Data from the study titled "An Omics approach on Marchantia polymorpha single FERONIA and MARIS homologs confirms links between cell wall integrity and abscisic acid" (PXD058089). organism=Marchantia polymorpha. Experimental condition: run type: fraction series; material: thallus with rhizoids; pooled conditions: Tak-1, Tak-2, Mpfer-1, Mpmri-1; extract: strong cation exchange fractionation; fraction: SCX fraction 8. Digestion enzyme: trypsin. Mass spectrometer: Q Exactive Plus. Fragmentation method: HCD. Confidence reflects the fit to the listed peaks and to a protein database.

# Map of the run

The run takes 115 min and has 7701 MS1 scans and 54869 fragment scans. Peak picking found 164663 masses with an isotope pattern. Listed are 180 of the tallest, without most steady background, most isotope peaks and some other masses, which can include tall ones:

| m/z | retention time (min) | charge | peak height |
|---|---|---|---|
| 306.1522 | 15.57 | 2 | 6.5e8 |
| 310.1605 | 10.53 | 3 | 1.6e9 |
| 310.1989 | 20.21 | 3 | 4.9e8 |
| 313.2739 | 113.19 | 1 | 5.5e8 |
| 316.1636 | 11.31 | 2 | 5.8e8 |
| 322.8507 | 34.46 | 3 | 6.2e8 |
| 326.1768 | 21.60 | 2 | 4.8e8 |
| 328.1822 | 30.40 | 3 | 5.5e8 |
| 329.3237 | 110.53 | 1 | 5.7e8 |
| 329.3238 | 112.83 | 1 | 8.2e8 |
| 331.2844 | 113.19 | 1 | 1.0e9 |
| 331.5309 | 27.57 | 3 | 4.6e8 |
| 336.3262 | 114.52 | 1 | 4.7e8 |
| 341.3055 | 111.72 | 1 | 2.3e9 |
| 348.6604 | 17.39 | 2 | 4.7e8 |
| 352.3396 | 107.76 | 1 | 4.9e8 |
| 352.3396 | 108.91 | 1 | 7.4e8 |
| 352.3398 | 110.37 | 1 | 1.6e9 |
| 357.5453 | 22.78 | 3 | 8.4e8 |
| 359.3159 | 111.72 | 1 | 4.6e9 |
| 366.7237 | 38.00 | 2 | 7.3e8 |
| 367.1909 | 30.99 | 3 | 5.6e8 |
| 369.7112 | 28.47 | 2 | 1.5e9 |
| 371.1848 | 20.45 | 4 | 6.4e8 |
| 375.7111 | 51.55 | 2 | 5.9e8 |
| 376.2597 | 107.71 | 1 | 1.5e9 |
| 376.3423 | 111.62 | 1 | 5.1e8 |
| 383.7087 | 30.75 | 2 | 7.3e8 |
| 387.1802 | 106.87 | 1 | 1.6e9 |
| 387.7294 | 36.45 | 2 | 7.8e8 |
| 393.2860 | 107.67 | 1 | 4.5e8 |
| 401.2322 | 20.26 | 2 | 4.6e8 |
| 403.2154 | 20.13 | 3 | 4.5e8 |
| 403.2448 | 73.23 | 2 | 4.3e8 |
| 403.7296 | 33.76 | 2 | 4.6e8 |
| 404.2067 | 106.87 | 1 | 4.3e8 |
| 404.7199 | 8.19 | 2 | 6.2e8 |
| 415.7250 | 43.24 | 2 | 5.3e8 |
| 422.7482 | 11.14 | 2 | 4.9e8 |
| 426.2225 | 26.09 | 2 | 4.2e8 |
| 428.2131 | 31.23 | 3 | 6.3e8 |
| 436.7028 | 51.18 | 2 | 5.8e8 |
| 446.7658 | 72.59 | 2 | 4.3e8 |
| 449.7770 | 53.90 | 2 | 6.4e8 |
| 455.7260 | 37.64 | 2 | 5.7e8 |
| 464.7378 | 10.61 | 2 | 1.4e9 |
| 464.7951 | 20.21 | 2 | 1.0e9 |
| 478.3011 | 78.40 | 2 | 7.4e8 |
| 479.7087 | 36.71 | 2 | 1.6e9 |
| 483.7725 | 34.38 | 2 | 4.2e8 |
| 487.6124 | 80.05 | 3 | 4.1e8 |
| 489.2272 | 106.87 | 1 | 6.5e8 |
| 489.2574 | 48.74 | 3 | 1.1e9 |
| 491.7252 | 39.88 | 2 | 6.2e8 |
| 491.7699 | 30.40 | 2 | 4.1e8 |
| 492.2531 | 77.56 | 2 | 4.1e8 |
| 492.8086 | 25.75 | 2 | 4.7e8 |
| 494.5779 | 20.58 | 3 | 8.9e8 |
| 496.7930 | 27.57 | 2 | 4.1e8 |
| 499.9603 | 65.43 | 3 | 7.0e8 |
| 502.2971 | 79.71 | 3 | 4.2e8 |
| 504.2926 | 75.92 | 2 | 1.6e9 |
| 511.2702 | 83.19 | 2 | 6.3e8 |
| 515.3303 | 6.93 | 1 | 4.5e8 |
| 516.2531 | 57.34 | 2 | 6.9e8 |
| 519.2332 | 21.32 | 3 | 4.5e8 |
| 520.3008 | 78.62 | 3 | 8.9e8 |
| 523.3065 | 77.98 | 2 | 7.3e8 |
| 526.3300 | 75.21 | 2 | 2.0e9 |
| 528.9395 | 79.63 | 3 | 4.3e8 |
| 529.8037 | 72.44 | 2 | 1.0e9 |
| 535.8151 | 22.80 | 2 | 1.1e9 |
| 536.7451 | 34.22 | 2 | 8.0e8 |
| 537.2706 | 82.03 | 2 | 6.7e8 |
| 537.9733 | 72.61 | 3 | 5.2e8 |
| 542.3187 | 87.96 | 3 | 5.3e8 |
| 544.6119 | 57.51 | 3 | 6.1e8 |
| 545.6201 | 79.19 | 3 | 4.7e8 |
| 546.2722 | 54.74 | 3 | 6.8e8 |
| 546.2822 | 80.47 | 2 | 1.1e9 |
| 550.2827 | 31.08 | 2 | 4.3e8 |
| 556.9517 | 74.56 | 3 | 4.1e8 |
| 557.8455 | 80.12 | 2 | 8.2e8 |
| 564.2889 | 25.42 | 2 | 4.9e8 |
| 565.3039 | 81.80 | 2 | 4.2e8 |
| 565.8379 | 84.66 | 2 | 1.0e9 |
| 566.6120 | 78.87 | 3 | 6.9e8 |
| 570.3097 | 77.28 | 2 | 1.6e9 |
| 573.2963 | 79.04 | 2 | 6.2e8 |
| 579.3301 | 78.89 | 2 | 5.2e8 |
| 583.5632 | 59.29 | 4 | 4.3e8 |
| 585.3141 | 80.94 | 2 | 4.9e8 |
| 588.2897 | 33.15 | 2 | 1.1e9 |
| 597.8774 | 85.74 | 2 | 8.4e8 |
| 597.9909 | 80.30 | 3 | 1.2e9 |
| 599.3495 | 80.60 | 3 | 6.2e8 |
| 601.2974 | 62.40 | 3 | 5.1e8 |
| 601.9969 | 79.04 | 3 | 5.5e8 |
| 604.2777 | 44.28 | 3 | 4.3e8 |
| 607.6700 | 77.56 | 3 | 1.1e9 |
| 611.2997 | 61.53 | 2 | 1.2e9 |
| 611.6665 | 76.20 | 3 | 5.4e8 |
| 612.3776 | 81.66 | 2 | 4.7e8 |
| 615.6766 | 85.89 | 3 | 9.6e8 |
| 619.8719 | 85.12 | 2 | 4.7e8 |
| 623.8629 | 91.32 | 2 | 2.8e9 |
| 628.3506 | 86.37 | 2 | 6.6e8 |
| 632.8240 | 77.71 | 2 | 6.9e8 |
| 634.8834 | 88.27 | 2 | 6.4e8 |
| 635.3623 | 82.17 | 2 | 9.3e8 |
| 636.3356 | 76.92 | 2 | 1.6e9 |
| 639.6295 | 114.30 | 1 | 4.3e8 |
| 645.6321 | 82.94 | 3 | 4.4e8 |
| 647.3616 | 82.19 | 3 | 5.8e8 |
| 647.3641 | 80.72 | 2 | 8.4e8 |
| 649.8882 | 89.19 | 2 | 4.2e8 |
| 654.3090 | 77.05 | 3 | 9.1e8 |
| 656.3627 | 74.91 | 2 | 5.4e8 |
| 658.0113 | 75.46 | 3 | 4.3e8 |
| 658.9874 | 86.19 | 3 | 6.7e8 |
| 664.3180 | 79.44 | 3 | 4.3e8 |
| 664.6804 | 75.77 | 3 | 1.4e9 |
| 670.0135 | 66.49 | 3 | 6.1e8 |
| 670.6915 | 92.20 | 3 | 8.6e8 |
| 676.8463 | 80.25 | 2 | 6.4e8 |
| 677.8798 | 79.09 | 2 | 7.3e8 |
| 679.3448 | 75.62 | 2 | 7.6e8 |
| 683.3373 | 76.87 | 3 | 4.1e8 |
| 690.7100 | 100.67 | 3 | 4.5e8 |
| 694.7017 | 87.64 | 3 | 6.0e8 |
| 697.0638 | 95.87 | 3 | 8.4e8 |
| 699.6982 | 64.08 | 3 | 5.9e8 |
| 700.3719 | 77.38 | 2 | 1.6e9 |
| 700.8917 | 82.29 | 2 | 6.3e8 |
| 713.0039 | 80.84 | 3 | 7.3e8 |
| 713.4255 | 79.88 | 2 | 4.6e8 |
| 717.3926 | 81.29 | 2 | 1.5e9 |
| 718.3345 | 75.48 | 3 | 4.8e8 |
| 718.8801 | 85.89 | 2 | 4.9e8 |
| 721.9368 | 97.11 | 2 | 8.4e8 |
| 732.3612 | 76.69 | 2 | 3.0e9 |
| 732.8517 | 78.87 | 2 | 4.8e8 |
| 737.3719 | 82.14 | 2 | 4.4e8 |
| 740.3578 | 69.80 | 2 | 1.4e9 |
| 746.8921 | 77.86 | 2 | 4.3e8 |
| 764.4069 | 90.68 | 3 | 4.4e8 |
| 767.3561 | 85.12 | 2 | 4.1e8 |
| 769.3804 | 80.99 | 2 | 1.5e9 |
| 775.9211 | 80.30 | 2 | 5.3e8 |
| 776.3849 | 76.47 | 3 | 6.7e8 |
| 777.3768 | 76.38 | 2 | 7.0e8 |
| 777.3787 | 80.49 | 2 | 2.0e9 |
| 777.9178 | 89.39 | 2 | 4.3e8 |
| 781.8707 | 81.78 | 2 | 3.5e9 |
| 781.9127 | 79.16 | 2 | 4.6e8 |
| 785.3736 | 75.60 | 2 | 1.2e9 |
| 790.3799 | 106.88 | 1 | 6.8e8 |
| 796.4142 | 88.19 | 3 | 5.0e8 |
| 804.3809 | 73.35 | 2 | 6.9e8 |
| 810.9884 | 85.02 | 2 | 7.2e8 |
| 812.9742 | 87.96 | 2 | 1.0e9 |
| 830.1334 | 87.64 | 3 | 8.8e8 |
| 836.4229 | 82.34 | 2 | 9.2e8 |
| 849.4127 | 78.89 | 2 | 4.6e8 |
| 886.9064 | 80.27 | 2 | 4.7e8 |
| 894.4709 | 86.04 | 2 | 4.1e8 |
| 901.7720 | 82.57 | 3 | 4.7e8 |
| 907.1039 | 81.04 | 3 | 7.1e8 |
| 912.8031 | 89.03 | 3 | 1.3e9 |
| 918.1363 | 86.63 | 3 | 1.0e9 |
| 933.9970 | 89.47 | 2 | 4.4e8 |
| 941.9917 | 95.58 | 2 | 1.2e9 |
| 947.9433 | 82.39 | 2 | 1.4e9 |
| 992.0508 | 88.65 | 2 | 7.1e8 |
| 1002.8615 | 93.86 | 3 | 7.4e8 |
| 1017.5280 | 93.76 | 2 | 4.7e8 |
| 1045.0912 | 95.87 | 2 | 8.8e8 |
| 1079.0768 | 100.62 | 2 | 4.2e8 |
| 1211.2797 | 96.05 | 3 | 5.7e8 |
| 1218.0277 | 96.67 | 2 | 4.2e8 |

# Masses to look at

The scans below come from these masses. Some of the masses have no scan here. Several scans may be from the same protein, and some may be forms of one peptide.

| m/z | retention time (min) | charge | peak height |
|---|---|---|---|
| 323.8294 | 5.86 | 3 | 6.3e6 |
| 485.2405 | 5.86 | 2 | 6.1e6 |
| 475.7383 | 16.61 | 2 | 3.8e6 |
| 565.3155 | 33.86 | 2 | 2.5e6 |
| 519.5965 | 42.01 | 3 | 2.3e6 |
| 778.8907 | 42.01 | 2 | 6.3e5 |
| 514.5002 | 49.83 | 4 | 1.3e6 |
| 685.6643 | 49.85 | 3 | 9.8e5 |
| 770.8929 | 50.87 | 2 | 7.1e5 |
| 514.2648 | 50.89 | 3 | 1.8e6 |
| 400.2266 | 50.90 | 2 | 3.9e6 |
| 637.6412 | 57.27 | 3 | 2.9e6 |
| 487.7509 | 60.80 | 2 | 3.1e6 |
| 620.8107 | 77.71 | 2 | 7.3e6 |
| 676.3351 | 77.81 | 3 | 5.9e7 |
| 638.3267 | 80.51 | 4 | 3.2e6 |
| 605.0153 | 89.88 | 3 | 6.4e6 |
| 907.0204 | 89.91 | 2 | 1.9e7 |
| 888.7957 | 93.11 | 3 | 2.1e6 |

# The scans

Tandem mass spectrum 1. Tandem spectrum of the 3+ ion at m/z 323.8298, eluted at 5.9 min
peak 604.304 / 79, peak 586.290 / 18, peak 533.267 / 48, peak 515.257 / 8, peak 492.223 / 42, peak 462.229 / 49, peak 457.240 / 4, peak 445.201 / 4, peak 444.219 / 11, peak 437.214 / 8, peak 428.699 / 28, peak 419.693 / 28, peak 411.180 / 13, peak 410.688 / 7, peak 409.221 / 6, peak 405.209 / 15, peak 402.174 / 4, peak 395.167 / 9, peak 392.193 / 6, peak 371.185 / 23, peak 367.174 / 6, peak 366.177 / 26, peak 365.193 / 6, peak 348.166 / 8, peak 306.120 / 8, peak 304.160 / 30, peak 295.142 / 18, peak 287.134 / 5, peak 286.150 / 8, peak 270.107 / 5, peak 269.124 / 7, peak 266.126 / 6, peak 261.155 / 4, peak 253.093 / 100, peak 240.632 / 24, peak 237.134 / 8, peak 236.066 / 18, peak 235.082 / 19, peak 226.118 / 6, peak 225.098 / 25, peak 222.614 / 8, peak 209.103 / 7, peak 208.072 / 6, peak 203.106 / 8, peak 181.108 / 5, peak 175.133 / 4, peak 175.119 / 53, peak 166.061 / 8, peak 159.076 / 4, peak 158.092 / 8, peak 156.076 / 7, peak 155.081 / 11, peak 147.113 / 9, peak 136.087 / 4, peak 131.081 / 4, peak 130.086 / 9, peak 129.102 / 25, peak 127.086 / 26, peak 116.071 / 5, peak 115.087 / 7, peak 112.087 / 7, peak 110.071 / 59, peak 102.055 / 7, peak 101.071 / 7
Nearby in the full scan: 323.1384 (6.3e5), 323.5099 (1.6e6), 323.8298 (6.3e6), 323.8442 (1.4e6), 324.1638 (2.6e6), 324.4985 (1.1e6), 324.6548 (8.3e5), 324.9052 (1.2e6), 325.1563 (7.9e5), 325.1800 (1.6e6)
Interpreted peaks: 175.119 y1 +R, 304.160 y2 +E, 405.209 y3 +T, 203.106 y3²⁺, 462.229 y4 +G, 533.267 y5 +A, 604.304 y6 +A, 371.185 y7²⁺ +H, 428.699 y8²⁺ +D, 366.177 b3 +LDH, 437.214 b4 +A, 158.092 y1-NH3, 286.150 y2-H2O, 287.134 y2-NH3, 444.219 y4-H2O, 445.201 y4-NH3, 222.614 y4-H2O²⁺, 515.257 y5-H2O, 586.290 y6-H2O, 419.693 y8-H2O²⁺, 348.166 b3-H2O, 409.221 a4, 131.081 int(GT-CO), 159.076 int(GT), 181.108 int(HA-CO), 209.103 int(HA), 225.098 int(DH-CO), 253.093 int(DH), 395.167 int(DHAA), 102.055 imm. E, 110.071 imm. H, 112.087 imm. R-NH3
Top hit: LDHAAGTER
Chance of being right: 99%
From: tRNA pseudouridine(55) synthase (AXG93_3037s1060, A0A176WMS7)

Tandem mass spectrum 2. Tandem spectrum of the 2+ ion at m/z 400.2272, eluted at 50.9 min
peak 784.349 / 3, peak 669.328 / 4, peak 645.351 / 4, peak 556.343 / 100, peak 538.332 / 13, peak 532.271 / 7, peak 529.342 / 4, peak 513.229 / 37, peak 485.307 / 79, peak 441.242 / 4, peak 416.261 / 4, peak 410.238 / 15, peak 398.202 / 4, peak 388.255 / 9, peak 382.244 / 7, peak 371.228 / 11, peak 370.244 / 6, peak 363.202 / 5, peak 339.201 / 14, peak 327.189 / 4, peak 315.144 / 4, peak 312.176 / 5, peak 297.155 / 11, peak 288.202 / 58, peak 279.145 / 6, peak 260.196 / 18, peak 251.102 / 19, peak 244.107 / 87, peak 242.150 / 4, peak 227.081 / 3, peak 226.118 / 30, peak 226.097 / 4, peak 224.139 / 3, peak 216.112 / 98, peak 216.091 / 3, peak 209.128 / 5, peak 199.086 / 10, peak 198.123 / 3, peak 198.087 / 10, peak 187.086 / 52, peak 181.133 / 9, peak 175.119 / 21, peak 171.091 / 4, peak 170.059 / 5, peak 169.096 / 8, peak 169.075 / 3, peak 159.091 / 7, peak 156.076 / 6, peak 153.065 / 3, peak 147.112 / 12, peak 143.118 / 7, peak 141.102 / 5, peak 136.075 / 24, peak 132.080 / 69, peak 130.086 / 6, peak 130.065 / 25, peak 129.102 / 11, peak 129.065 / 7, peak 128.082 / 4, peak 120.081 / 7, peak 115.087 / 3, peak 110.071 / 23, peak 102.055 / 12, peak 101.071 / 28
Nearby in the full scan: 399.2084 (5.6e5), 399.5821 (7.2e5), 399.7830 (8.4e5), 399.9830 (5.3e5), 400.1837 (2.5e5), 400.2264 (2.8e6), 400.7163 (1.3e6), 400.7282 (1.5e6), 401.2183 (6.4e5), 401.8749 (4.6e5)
Interpreted peaks: 147.112 y1 +K, 260.196 y2 +L, 388.255 y3 +Q, 485.307 y4 +P, 556.343 y5 +A, 244.107 b2 +GW, 315.144 b3 +A, 129.102 y1-H2O, 130.086 y1-NH3, 370.244 y3-H2O, 371.228 y3-NH3, 363.202 y6-NH3²⁺, 226.097 b2-H2O, 216.112 a2, 141.102 int(AP-CO), 169.096 int(AP), 198.123 int(PQ-CO), 226.118 int(PQ), 242.150 int(QL), 297.155 int(APQ), 339.201 int(PQL), 410.238 int(APQL), 101.071 imm. Q, 159.091 imm. W
Top hit: GWAPQLK
Chance of being right: 99%
From: Glycosyltransferase (AXG93_2712s1000, A0A176VLZ7)

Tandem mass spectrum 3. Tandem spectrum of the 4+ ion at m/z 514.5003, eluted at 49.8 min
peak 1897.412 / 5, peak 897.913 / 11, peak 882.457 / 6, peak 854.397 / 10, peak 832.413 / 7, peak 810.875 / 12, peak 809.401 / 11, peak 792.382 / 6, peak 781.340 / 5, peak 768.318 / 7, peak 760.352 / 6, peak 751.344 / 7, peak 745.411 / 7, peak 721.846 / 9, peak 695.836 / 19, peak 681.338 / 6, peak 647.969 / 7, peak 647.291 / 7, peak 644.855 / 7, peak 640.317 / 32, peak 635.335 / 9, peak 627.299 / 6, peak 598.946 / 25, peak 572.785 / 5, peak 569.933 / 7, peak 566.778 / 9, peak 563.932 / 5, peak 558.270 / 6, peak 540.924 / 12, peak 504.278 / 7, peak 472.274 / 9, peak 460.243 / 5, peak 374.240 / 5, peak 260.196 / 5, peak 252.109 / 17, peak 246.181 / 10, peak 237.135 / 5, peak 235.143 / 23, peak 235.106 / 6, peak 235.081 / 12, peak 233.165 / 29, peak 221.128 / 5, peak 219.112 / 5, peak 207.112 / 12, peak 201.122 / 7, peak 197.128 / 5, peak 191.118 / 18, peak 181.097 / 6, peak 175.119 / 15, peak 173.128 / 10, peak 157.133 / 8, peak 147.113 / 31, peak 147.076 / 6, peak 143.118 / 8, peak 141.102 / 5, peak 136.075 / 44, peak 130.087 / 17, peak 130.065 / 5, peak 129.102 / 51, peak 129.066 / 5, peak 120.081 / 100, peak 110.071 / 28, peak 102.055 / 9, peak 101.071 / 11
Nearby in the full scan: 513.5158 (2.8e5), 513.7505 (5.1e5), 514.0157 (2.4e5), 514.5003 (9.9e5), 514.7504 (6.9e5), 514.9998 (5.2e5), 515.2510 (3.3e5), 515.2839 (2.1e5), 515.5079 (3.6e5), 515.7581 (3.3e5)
Interpreted peaks: 147.113 y1 +K, 260.196 y2 +L, 374.240 y3 +N, 745.411 y6 +ELE, 882.457 y7 +H, 627.299 y10²⁺ +NQE, 695.836 y11²⁺ +H, 760.352 y12²⁺ +E, 810.875 y13²⁺ +T, 540.924 y13³⁺, 854.397 y14²⁺ +S, 569.933 y14³⁺, 897.913 y15²⁺ +S, 598.946 y15³⁺, 647.969 y16³⁺ +F, 129.102 y1-H2O, 130.087 y1-NH3, 751.344 y12-H2O²⁺, 233.165 a2, 207.112 int(FS-CO), 235.106 int(FS), 252.109 int(HN), 101.071 imm. Q, 102.055 imm. E, 110.071 imm. H, 120.081 imm. F
Top hit: IFSSTEHNQEHELENLK
Chance of being right: 99%
From: tRNA pseudouridine(55) synthase (AXG93_3037s1060, A0A176WMS7)

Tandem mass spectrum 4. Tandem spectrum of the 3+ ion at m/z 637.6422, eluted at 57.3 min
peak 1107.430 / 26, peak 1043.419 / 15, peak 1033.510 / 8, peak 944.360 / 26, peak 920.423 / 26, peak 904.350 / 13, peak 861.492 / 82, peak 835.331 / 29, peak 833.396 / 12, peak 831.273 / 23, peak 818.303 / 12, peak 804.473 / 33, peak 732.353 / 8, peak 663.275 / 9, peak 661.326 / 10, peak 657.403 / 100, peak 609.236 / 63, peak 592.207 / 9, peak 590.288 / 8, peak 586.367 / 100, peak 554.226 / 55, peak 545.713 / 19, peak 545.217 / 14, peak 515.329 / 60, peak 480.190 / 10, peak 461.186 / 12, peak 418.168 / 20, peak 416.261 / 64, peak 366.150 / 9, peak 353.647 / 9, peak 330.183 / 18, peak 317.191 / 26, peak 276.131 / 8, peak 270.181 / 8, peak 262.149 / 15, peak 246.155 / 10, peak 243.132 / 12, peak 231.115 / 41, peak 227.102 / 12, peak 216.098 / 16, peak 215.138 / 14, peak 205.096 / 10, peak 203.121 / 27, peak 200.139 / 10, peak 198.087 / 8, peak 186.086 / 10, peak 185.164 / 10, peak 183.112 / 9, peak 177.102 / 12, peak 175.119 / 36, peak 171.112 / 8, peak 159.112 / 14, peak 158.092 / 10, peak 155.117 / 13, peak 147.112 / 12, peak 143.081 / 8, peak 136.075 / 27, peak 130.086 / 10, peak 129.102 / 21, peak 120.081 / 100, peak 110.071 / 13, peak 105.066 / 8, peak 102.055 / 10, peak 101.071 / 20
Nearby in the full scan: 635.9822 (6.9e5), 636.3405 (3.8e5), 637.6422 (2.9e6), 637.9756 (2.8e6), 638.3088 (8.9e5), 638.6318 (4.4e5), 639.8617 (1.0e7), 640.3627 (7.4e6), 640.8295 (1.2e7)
Interpreted peaks: 175.119 y1 +R, 246.155 y2 +A, 317.191 y3 +A, 416.261 y4 +V, 515.329 y5 +V, 586.367 y6 +A, 657.403 y7 +A, 804.473 y8 +F, 861.492 y9 +G, 366.150 b4, 480.190 b5 +N, 609.236 b6 +E, 353.647 b7²⁺ +P, 835.331 b8 +E, 418.168 b8²⁺, 1107.430 b11 +SQG, 554.226 b11²⁺, 663.275 b13²⁺ +FA, 158.092 y1-NH3, 592.207 b6-NH3, 818.303 b8-NH3, 904.350 b9-H2O, 545.217 b11-H2O²⁺, 545.713 b11-NH3²⁺, 143.081 int(AA), 171.112 int(AV), 177.102 int(GF-CO), 186.086 int(QG), 198.087 int(SQ-H2O), 205.096 int(GF), 216.098 int(SQ), 227.102 int(EP), 270.181 int(AVV), 276.131 int(GFA), 101.071 imm. Q, 102.055 imm. E, 110.071 imm. H, 120.081 imm. F
Top hit: NGGHNEPESQGFAAVVAAR
Chance of being right: 99%
From: tRNA pseudouridine(55) synthase (AXG93_3037s1060, A0A176WMS7)

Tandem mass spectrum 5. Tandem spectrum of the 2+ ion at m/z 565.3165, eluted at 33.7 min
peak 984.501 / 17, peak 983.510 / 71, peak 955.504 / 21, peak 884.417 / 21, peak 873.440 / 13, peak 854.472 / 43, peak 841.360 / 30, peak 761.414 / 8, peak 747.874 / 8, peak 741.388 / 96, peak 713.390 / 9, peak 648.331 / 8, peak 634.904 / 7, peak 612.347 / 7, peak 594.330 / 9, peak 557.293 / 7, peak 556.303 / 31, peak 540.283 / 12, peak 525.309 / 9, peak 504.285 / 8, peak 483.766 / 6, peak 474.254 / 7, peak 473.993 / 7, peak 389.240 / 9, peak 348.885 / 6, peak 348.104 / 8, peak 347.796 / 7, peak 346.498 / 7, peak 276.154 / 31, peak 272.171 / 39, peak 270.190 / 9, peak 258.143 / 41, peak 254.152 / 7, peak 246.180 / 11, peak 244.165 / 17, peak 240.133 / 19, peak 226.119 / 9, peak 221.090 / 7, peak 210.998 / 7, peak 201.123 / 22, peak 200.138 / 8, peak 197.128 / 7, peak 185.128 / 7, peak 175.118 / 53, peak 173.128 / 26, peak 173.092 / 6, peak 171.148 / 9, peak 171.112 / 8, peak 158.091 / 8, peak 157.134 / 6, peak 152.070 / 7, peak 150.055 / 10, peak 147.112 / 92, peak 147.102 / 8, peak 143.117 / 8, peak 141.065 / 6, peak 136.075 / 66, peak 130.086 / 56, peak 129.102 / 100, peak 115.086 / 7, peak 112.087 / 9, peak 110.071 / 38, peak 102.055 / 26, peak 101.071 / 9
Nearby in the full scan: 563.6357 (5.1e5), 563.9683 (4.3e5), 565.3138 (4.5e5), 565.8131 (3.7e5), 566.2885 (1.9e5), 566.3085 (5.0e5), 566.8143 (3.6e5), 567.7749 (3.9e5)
Interpreted peaks: 147.112 y1 +K, 276.154 y2 +E, 389.240 y3 +I, 270.190 b2 +RI, 525.309 b5 +PSA, 612.347 b6 +S, 741.388 b7 +E, 854.472 b8 +I, 983.510 b9 +E, 129.102 y1-H2O, 130.086 y1-NH3, 258.143 y2-H2O, 955.504 y9-H2O, 254.152 b5-H2O²⁺, 594.330 b6-H2O, 713.390 a7, 556.303 prec-H2O²⁺, 102.055 imm. E, 112.087 imm. R-NH3
Top hit: RIPSASEIEK
Chance of being right: 80%
From: tRNA pseudouridine(55) synthase (AXG93_3037s1060, A0A176WMS7), if the peptide is right

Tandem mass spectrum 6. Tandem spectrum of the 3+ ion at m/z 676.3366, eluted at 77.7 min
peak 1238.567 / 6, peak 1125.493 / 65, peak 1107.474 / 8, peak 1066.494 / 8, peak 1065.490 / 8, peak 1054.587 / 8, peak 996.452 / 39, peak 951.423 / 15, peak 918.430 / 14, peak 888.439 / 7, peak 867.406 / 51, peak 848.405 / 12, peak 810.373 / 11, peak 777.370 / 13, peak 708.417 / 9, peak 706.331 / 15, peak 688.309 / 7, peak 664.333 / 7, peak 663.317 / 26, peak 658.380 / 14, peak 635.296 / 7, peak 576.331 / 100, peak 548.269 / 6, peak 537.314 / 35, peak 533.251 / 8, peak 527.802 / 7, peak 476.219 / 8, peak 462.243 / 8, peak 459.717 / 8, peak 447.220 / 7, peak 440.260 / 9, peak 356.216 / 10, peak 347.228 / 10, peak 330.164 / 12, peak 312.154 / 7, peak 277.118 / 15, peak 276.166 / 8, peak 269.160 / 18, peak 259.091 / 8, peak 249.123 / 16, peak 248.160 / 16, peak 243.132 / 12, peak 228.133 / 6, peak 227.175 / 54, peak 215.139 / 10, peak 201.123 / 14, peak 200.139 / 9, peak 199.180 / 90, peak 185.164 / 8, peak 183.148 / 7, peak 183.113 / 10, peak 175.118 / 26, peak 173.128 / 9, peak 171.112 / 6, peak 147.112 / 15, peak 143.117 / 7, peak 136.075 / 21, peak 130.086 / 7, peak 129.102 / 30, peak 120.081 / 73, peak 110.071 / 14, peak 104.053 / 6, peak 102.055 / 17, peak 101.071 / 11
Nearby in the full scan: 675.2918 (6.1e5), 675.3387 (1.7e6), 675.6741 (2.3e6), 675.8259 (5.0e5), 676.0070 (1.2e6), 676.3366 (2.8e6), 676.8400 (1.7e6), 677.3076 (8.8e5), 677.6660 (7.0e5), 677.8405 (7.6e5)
Interpreted peaks: 147.112 y1 +K, 447.220 y5, 548.269 y6 +T, 635.296 y7 +S, 706.331 y8 +A, 777.370 y9 +A, 848.405 y10 +A, 476.219 b5, 918.430 b9, 459.717 b9²⁺, 1065.490 b10 +F, 533.251 b10²⁺, 129.102 y1-H2O, 130.086 y1-NH3, 200.139 y2-H2O, 201.123 y2-NH3, 102.055 imm. E, 110.071 imm. H, 120.081 imm. F, 1066.494 b10+i
Top hit: HPGSPAEIEFLAAASTGGDAK isolated at M+1
Chance of being right: 99%
From: tRNA pseudouridine(55) synthase (AXG93_3037s1060, A0A176WMS7)

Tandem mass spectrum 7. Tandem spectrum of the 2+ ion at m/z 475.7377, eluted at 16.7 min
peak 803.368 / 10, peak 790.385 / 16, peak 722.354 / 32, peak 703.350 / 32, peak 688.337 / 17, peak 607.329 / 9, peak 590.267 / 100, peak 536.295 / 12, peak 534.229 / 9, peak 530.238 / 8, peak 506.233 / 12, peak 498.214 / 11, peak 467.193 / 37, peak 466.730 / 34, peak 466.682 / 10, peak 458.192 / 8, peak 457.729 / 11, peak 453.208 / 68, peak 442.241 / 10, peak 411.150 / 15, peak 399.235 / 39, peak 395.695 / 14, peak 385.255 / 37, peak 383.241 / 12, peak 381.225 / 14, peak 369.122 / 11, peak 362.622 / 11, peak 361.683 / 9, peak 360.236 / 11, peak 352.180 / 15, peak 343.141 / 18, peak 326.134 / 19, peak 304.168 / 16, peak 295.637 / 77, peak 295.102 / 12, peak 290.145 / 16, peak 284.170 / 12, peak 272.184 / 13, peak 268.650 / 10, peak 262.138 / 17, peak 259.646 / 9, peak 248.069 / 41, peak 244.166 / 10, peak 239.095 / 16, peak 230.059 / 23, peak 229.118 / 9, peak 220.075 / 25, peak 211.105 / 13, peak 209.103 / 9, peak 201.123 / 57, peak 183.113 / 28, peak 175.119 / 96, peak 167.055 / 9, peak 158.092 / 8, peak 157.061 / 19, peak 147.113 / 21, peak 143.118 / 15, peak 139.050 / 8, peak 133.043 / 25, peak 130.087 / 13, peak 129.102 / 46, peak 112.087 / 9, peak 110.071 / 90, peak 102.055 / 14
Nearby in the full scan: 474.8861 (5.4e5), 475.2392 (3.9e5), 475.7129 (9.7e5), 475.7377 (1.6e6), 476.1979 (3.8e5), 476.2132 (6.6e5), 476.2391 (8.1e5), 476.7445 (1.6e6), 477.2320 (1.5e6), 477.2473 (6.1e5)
Interpreted peaks: nothing assigned
Top hit: not identified
Some peaks fit a peptide that may have been co-isolated: C[Carbamidomethyl]SIHYDR (2+, m/z 475.71): 175.119 y1, 248.069 b2, 290.145 y2, 453.208 y3, 498.214 b4, 590.267 y4, 703.350 y5, 790.385 y6

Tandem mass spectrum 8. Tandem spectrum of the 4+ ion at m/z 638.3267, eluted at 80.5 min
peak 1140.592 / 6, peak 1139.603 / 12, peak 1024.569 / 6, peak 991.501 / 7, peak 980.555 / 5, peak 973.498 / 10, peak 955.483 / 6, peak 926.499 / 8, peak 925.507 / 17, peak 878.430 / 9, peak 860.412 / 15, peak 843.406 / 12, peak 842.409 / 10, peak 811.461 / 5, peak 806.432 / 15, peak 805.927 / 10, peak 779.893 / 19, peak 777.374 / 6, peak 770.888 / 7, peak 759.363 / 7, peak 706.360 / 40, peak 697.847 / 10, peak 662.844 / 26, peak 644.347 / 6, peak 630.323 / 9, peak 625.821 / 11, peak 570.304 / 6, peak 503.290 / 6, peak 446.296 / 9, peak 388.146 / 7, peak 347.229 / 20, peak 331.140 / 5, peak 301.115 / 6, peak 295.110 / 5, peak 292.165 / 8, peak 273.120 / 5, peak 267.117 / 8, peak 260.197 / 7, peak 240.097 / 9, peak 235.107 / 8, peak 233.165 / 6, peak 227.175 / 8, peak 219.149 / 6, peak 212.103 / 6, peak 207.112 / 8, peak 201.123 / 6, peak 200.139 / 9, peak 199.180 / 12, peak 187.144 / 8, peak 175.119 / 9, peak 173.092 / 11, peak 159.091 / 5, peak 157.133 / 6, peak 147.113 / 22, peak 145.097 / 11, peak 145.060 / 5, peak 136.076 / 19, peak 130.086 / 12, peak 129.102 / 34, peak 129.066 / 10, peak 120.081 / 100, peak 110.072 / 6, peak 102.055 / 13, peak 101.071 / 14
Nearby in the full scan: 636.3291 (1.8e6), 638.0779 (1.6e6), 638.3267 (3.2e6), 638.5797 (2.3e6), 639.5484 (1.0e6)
Interpreted peaks: 147.113 y1 +K, 260.197 y2 +L, 347.229 y3 +S, 446.296 y4 +V, 811.461 y7 +DHI, 925.507 y8 +N, 1024.569 y9 +V, 1139.603 y10 +D, 570.304 y10²⁺, 662.844 y12²⁺ +GQ, 706.360 y13²⁺ +S, 779.893 y14²⁺ +F, 777.374 b6, 878.430 b7 +T, 991.501 b8 +L, 129.102 y1-H2O, 130.086 y1-NH3, 625.821 y11-NH3²⁺, 697.847 y13-NH3²⁺, 770.888 y14-H2O²⁺, 240.097 b2-H2O, 630.323 b5-H2O, 759.363 b6-H2O, 860.412 b7-H2O, 973.498 b8-H2O, 102.055 a1, 145.060 int(SG), 201.123 int(SL), 207.112 int(FS-CO), 235.107 int(FS), 273.120 int(SGQ), 292.165 int(YK), 301.115 int(GQD), 388.146 int(SGQD), 101.071 imm. Q, 110.072 imm. H, 120.081 imm. F, 136.076 imm. Y
Top hit: EQYKVETLFSGQDVNDHIVSLK isolated at M+1
Chance of being right: 99%
From: tRNA pseudouridine(55) synthase (AXG93_3037s1060, A0A176WMS7)

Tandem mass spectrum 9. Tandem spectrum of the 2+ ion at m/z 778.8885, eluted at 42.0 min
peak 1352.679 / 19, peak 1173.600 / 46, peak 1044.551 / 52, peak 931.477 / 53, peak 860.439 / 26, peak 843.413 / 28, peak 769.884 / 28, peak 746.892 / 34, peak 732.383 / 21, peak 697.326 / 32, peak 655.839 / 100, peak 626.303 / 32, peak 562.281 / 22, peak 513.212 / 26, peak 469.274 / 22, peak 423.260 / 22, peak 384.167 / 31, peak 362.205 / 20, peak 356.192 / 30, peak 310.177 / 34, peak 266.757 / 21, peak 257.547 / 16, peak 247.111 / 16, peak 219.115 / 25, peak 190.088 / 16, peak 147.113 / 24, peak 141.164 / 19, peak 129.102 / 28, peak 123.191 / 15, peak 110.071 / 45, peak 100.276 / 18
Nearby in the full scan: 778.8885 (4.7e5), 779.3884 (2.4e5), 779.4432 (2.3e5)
Interpreted peaks: 147.113 y1 +K, 362.205 y4 +SGA, 562.281 y6 +EA, 732.383 y8 +GL, 860.439 y9 +Q, 931.477 y10 +A, 1044.551 y11 +L, 1173.600 y12 +E, 655.839 y13²⁺ +H, 247.111 b2 +M[Oxidation]V, 384.167 b3 +H, 513.212 b4 +E, 626.303 b5 +L, 697.326 b6 +A, 129.102 y1-H2O, 843.413 y9-NH3, 219.115 a2, 746.892 prec-CH4SO²⁺, 769.884 prec-H2O²⁺, 110.071 imm. H
Top hit: M[Oxidation]VHELAQGLEASGAK
Chance of being right: 99%
From: Glycosyltransferase (AXG93_2712s1000, A0A176VLZ7)

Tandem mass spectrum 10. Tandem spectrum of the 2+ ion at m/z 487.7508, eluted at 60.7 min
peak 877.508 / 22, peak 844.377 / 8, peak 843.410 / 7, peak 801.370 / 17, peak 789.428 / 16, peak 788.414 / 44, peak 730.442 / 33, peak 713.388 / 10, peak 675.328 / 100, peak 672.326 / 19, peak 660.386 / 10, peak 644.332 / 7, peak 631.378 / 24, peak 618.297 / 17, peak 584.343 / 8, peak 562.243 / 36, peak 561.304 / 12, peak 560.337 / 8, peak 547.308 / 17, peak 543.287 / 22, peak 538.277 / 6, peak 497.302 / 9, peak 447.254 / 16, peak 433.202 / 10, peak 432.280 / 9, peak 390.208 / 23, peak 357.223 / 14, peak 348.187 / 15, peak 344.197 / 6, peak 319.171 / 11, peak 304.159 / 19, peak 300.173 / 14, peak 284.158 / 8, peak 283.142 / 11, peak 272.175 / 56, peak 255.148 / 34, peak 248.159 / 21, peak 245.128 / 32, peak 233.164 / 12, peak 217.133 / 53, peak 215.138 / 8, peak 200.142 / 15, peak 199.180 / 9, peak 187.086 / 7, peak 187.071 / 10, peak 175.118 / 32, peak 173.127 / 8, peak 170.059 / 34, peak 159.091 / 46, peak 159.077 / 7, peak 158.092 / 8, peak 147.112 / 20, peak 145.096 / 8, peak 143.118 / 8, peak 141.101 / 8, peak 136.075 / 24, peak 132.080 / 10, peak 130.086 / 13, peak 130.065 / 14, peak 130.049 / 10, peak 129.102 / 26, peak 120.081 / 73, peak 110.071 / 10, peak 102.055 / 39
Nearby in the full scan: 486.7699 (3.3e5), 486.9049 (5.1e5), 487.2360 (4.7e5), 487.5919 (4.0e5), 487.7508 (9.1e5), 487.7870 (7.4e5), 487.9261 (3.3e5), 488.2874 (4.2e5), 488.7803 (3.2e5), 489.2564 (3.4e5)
Interpreted peaks: 175.118 y1 +R, 304.159 y2 +E, 433.202 y3 +E, 562.243 y4 +E, 675.328 y5 +I, 788.414 y6 +L, 300.173 b2 +WL, 158.092 y1-NH3, 272.175 a2, 102.055 imm. E, 159.091 imm. W
Top hit: WLIEEER
Chance of being right: 99%
From: tRNA pseudouridine(55) synthase (AXG93_3037s1060, A0A176WMS7)

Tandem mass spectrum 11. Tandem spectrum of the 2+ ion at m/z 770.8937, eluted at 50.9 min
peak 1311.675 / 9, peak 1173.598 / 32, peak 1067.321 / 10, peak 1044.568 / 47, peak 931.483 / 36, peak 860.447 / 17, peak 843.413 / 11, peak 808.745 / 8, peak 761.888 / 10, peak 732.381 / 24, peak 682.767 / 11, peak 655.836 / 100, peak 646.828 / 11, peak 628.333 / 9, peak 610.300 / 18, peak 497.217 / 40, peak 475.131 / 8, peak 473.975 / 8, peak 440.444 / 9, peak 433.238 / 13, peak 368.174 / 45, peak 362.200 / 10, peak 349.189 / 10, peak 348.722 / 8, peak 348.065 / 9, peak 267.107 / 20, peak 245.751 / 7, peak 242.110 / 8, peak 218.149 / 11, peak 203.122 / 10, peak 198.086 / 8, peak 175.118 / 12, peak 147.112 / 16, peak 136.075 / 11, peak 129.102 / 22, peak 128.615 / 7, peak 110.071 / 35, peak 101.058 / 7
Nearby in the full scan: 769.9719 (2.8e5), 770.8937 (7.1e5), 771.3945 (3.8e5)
Compared with scan 9, the neutral mass is about 15.99 Da lighter. The peaks in common include that scan's y1, y4, y8, y9, y10, y11, y12 and y13²⁺. Moved by the same mass: scan 9's b3 to 368.174, b4 to 497.217, b5 to 610.300.
Interpreted peaks: 147.112 y1 +K, 218.149 y2 +A, 362.200 y4 +SG, 433.238 y5 +A, 732.381 y8 +GLE, 860.447 y9 +Q, 931.483 y10 +A, 1044.568 y11 +L, 1173.598 y12 +E, 655.836 y13²⁺ +H, 368.174 b3 +MVH, 497.217 b4 +E, 610.300 b5 +L, 129.102 y1-H2O, 843.413 y9-NH3, 646.828 y13-H2O²⁺, 203.122 a2, 761.888 prec-H2O²⁺, 267.107 int(HE), 110.071 imm. H
Top hit: MVHELAQGLEASGAK
Chance of being right: 99%
From: Glycosyltransferase (AXG93_2712s1000, A0A176VLZ7)

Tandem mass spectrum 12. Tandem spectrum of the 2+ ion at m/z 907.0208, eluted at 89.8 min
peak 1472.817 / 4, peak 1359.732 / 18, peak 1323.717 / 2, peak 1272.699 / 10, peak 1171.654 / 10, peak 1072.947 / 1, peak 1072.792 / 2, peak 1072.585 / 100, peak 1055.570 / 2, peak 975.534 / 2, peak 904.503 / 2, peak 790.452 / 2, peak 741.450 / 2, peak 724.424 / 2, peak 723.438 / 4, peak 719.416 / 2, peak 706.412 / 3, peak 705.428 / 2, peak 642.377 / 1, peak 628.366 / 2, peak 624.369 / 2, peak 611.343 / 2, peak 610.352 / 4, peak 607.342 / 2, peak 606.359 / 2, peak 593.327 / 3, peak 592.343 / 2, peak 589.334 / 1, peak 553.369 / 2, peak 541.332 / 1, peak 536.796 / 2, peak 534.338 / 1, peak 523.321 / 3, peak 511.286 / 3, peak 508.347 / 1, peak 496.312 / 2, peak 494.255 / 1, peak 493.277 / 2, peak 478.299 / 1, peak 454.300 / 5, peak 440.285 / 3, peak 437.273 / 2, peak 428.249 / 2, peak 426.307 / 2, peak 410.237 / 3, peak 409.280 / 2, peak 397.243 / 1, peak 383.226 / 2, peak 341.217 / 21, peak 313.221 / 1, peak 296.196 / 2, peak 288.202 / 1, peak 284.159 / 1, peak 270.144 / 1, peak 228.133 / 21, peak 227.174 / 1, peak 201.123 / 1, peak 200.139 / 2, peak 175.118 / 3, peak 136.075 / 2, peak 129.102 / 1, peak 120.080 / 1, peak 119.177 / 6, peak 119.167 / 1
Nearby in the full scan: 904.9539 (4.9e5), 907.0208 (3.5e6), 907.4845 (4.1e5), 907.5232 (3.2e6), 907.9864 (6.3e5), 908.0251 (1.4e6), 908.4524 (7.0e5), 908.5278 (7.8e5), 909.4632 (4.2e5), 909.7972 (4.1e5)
Interpreted peaks: 175.118 y1 +R, 288.202 y2 +I, 534.338 y4 +FV, 719.416 y6 +GQ, 790.452 y7 +A, 904.503 y8 +N, 975.534 y9 +A, 1072.585 y10 +P, 536.796 y10²⁺, 1171.654 y11 +V, 1272.699 y12 +T, 1359.732 y13 +S, 1472.817 y14 +L, 228.133 b2 +LN, 341.217 b3 +L, 454.300 b4 +L, 541.332 b5 +S, 642.377 b6 +T, 741.450 b7 +V, 437.273 b4-NH3, 523.321 b5-H2O, 624.369 b6-H2O, 723.438 b7-H2O, 724.424 b7-NH3, 200.139 a2, 313.221 a3, 426.307 a4, 201.123 int(LS), 227.174 int(LL), 428.249 int(NLLS), 120.080 imm. F
Top hit: LNLLSTVPANAGQFVIR
Chance of being right: 99%
From: PPC domain-containing protein (AXG93_4587s1010, A0A176WM96)

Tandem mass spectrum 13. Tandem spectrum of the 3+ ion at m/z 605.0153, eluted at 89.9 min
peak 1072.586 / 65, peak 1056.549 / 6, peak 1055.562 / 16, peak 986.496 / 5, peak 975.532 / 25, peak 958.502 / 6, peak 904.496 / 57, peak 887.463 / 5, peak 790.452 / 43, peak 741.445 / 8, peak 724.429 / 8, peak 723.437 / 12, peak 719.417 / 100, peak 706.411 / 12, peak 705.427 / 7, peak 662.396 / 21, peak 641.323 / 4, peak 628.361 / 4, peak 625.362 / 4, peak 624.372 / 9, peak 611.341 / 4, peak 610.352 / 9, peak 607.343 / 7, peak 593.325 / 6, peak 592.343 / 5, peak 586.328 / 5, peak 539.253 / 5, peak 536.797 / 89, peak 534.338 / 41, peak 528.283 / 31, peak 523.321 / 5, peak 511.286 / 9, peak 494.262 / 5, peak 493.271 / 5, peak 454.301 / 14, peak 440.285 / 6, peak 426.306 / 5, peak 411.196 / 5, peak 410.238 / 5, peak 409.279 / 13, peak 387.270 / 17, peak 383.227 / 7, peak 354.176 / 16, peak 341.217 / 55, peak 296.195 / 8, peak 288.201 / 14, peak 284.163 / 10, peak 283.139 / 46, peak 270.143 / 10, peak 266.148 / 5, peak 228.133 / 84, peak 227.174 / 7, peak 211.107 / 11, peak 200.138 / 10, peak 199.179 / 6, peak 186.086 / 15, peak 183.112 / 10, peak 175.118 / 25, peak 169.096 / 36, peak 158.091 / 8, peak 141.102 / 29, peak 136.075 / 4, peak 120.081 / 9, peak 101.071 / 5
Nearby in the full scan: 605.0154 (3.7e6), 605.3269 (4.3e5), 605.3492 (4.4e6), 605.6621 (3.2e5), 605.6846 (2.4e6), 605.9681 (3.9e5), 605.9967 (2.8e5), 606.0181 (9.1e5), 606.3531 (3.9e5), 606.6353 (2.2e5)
Same neutral mass as scan 12, in a different charge state and at about the same time. Recurring here: that scan's y2, y4, y6, y7, y8, y9, y10 and y10²⁺.
Interpreted peaks: 175.118 y1 +R, 288.201 y2 +I, 387.270 y3 +V, 534.338 y4 +F, 662.396 y5 +Q, 719.417 y6 +G, 790.452 y7 +A, 904.496 y8 +N, 975.532 y9 +A, 1072.586 y10 +P, 536.797 y10²⁺, 586.328 y11²⁺ +V, 228.133 b2 +LN, 341.217 b3 +L, 454.301 b4 +L, 741.445 b7 +STV, 158.091 y1-NH3, 887.463 y8-NH3, 958.502 y9-NH3, 1055.562 y10-NH3, 528.283 y10-NH3²⁺, 211.107 b2-NH3, 523.321 b5-H2O, 624.372 b6-H2O, 723.437 b7-H2O, 200.138 a2, 426.306 a4, 141.102 int(PA-CO), 169.096 int(PA), 186.086 int(AN), 199.179 int(LL-CO), 227.174 int(LL), 283.139 int(PAN), 354.176 int(PANA), 411.196 int(PANAG), 539.253 int(PANAGQ), 101.071 imm. Q, 120.081 imm. F
Top hit: LNLLSTVPANAGQFVIR
Chance of being right: 99%
From: PPC domain-containing protein (AXG93_4587s1010, A0A176WM96)

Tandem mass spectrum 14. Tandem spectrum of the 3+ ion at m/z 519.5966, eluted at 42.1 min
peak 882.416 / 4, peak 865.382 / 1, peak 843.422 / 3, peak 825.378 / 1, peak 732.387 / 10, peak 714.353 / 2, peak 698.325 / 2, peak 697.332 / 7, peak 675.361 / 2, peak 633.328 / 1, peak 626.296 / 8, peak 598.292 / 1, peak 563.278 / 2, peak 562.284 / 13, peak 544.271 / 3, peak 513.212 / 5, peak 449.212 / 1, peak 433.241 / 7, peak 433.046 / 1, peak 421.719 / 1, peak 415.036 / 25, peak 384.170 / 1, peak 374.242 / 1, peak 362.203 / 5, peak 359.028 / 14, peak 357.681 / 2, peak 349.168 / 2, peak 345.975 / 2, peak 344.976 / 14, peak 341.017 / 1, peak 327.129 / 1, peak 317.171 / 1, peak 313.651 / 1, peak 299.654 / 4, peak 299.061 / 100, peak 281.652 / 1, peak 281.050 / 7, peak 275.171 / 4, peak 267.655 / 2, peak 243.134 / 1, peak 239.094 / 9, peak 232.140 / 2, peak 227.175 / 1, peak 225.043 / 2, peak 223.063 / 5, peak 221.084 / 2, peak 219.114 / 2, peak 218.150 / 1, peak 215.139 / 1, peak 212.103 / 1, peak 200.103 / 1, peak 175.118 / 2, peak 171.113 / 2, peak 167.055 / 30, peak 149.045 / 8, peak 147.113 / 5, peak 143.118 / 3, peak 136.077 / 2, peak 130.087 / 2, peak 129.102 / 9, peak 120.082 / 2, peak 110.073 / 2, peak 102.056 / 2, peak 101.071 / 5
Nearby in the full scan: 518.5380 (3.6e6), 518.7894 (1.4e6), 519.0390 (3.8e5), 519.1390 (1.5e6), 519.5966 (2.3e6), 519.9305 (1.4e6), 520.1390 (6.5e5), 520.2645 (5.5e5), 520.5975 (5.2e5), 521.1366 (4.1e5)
Same neutral mass as scan 9, at another charge and at about the same time. The peaks in common include that scan's b3, b4, b5, b6, y1, y4, y6 and y8.
Interpreted peaks: 147.113 y1 +K, 218.150 y2 +A, 275.171 y3 +G, 362.203 y4 +S, 433.241 y5 +A, 562.284 y6 +E, 675.361 y7 +L, 732.387 y8 +G, 384.170 b3 +M[Oxidation]VH, 513.212 b4 +E, 626.296 b5 +L, 313.651 b5²⁺, 697.332 b6 +A, 349.168 b6²⁺, 882.416 b8 +QG, 598.292 b11²⁺ +LEA, 129.102 y1-H2O, 130.087 y1-NH3, 544.271 y6-H2O, 843.422 y9-NH3, 421.719 y9-H2O²⁺, 449.212 b4-CH4SO, 865.382 b8-NH3, 219.114 a2, 101.071 imm. Q, 102.056 imm. E, 110.073 imm. H
Top hit: M[Oxidation]VHELAQGLEASGAK
Chance of being right: 99%
From: Glycosyltransferase (AXG93_2712s1000, A0A176VLZ7)

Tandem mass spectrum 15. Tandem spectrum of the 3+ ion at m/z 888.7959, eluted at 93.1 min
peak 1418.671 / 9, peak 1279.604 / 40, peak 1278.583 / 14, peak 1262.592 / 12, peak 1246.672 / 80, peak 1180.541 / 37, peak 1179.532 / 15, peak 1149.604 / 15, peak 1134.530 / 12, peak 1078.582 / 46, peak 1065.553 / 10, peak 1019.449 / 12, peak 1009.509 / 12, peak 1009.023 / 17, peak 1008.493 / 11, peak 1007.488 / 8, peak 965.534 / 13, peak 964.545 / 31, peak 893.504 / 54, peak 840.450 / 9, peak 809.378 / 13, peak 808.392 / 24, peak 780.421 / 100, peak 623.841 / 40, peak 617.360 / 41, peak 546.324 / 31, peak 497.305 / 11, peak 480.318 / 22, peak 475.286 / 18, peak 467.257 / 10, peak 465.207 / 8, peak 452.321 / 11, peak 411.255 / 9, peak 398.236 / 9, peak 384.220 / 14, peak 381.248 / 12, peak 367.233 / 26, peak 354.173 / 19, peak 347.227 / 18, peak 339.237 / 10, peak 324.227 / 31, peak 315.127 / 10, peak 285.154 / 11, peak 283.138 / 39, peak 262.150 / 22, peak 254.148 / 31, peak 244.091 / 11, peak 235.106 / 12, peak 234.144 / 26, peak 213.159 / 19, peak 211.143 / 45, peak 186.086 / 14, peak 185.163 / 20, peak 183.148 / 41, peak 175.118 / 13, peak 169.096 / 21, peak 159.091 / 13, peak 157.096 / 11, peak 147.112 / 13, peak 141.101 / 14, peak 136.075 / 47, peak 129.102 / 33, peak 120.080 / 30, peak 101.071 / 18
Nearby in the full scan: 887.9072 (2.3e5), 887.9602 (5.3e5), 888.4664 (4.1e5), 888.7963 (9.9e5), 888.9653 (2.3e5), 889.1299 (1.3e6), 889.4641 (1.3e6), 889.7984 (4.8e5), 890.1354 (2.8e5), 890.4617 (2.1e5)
Interpreted peaks: 147.112 y1 +K, 234.144 y2 +S, 347.227 y3 +I, 475.286 y4 +Q, 546.324 y5 +A, 617.360 y6 +A, 780.421 y7 +Y, 893.504 y8 +L, 964.545 y9 +A, 1078.582 y10 +N, 1149.604 y11 +A, 1246.672 y12 +P, 623.841 y12²⁺, 157.096 b2 +GV, 254.148 b3 +P, 367.233 b4 +I, 480.318 b5 +I, 840.450 b8 +SWS, 1418.671 b13, 129.102 a2, 339.237 a4, 452.321 a5, 141.101 int(PA-CO), 169.096 int(PA), 183.148 int(PI-CO), 186.086 int(AN), 211.143 int(PI), 235.106 int(YA), 244.091 int(DQ), 283.138 int(PAN), 315.127 int(ADQ), 324.227 int(PII), 354.173 int(PANA), 384.220 int(AAQI), 411.255 int(PIIS), 467.257 int(PANAL), 101.071 imm. Q, 136.075 imm. Y, 159.091 imm. W
Top hit: GVPIISWSTYADQPANALYAAQISK
Chance of being right: 99%
From: Glycosyltransferase (AXG93_2712s1000, A0A176VLZ7)
Likely co-fragmented peptide: IVANVVGDAALFDEWR (2+, m/z 887.96): 175.118 y1, 213.159 b2, 398.236 b4, 497.305 b5, 1007.488 y8, 1179.532 y10

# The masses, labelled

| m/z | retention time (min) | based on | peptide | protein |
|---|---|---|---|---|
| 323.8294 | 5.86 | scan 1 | LDHAAGTER | tRNA pseudouridine(55) synthase (A0A176WMS7) |
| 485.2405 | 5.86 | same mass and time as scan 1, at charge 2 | LDHAAGTER | tRNA pseudouridine(55) synthase (A0A176WMS7) |
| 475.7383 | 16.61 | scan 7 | not assigned | - |
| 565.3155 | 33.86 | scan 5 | RIPSASEIEK (uncertain) | tRNA pseudouridine(55) synthase (A0A176WMS7), if the peptide is right |
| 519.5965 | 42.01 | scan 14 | M[Oxidation]VHELAQGLEASGAK | Glycosyltransferase (A0A176VLZ7) |
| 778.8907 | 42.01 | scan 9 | M[Oxidation]VHELAQGLEASGAK | Glycosyltransferase (A0A176VLZ7) |
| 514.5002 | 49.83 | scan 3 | IFSSTEHNQEHELENLK | tRNA pseudouridine(55) synthase (A0A176WMS7) |
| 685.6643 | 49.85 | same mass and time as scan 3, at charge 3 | IFSSTEHNQEHELENLK | tRNA pseudouridine(55) synthase (A0A176WMS7) |
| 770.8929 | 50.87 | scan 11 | MVHELAQGLEASGAK | Glycosyltransferase (A0A176VLZ7) |
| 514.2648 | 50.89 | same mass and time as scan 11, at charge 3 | MVHELAQGLEASGAK | Glycosyltransferase (A0A176VLZ7) |
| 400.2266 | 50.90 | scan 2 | GWAPQLK | Glycosyltransferase (A0A176VLZ7) |
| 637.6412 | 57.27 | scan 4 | NGGHNEPESQGFAAVVAAR | tRNA pseudouridine(55) synthase (A0A176WMS7) |
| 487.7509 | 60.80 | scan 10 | WLIEEER | tRNA pseudouridine(55) synthase (A0A176WMS7) |
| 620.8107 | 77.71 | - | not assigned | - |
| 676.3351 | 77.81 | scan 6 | HPGSPAEIEFLAAASTGGDAK isolated at M+1 | tRNA pseudouridine(55) synthase (A0A176WMS7) |
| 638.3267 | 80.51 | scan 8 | EQYKVETLFSGQDVNDHIVSLK isolated at M+1 | tRNA pseudouridine(55) synthase (A0A176WMS7) |
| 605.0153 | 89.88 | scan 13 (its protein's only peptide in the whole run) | LNLLSTVPANAGQFVIR | PPC domain-containing protein (A0A176WM96) (rests on one peptide) |
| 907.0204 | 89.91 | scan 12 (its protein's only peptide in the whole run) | LNLLSTVPANAGQFVIR | PPC domain-containing protein (A0A176WM96) (rests on one peptide) |
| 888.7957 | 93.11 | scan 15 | GVPIISWSTYADQPANALYAAQISK | Glycosyltransferase (A0A176VLZ7) |

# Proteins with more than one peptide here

- Scans 1, 3, 4, 6, 8 and 10: 6 peptides of tRNA pseudouridine(55) synthase (AXG93_3037s1060, A0A176WMS7). These scans cover residues 57-73, 94-102, 156-177, 210-230, 234-252 and 296-302 of its 619 residues. Scan 5 may belong here too.
- Scans 2, 9, 11, 14 and 15: 3 peptides of Glycosyltransferase (AXG93_2712s1000, A0A176VLZ7). These scans cover residues 285-299, 336-342 and 368-392 of its 455 residues.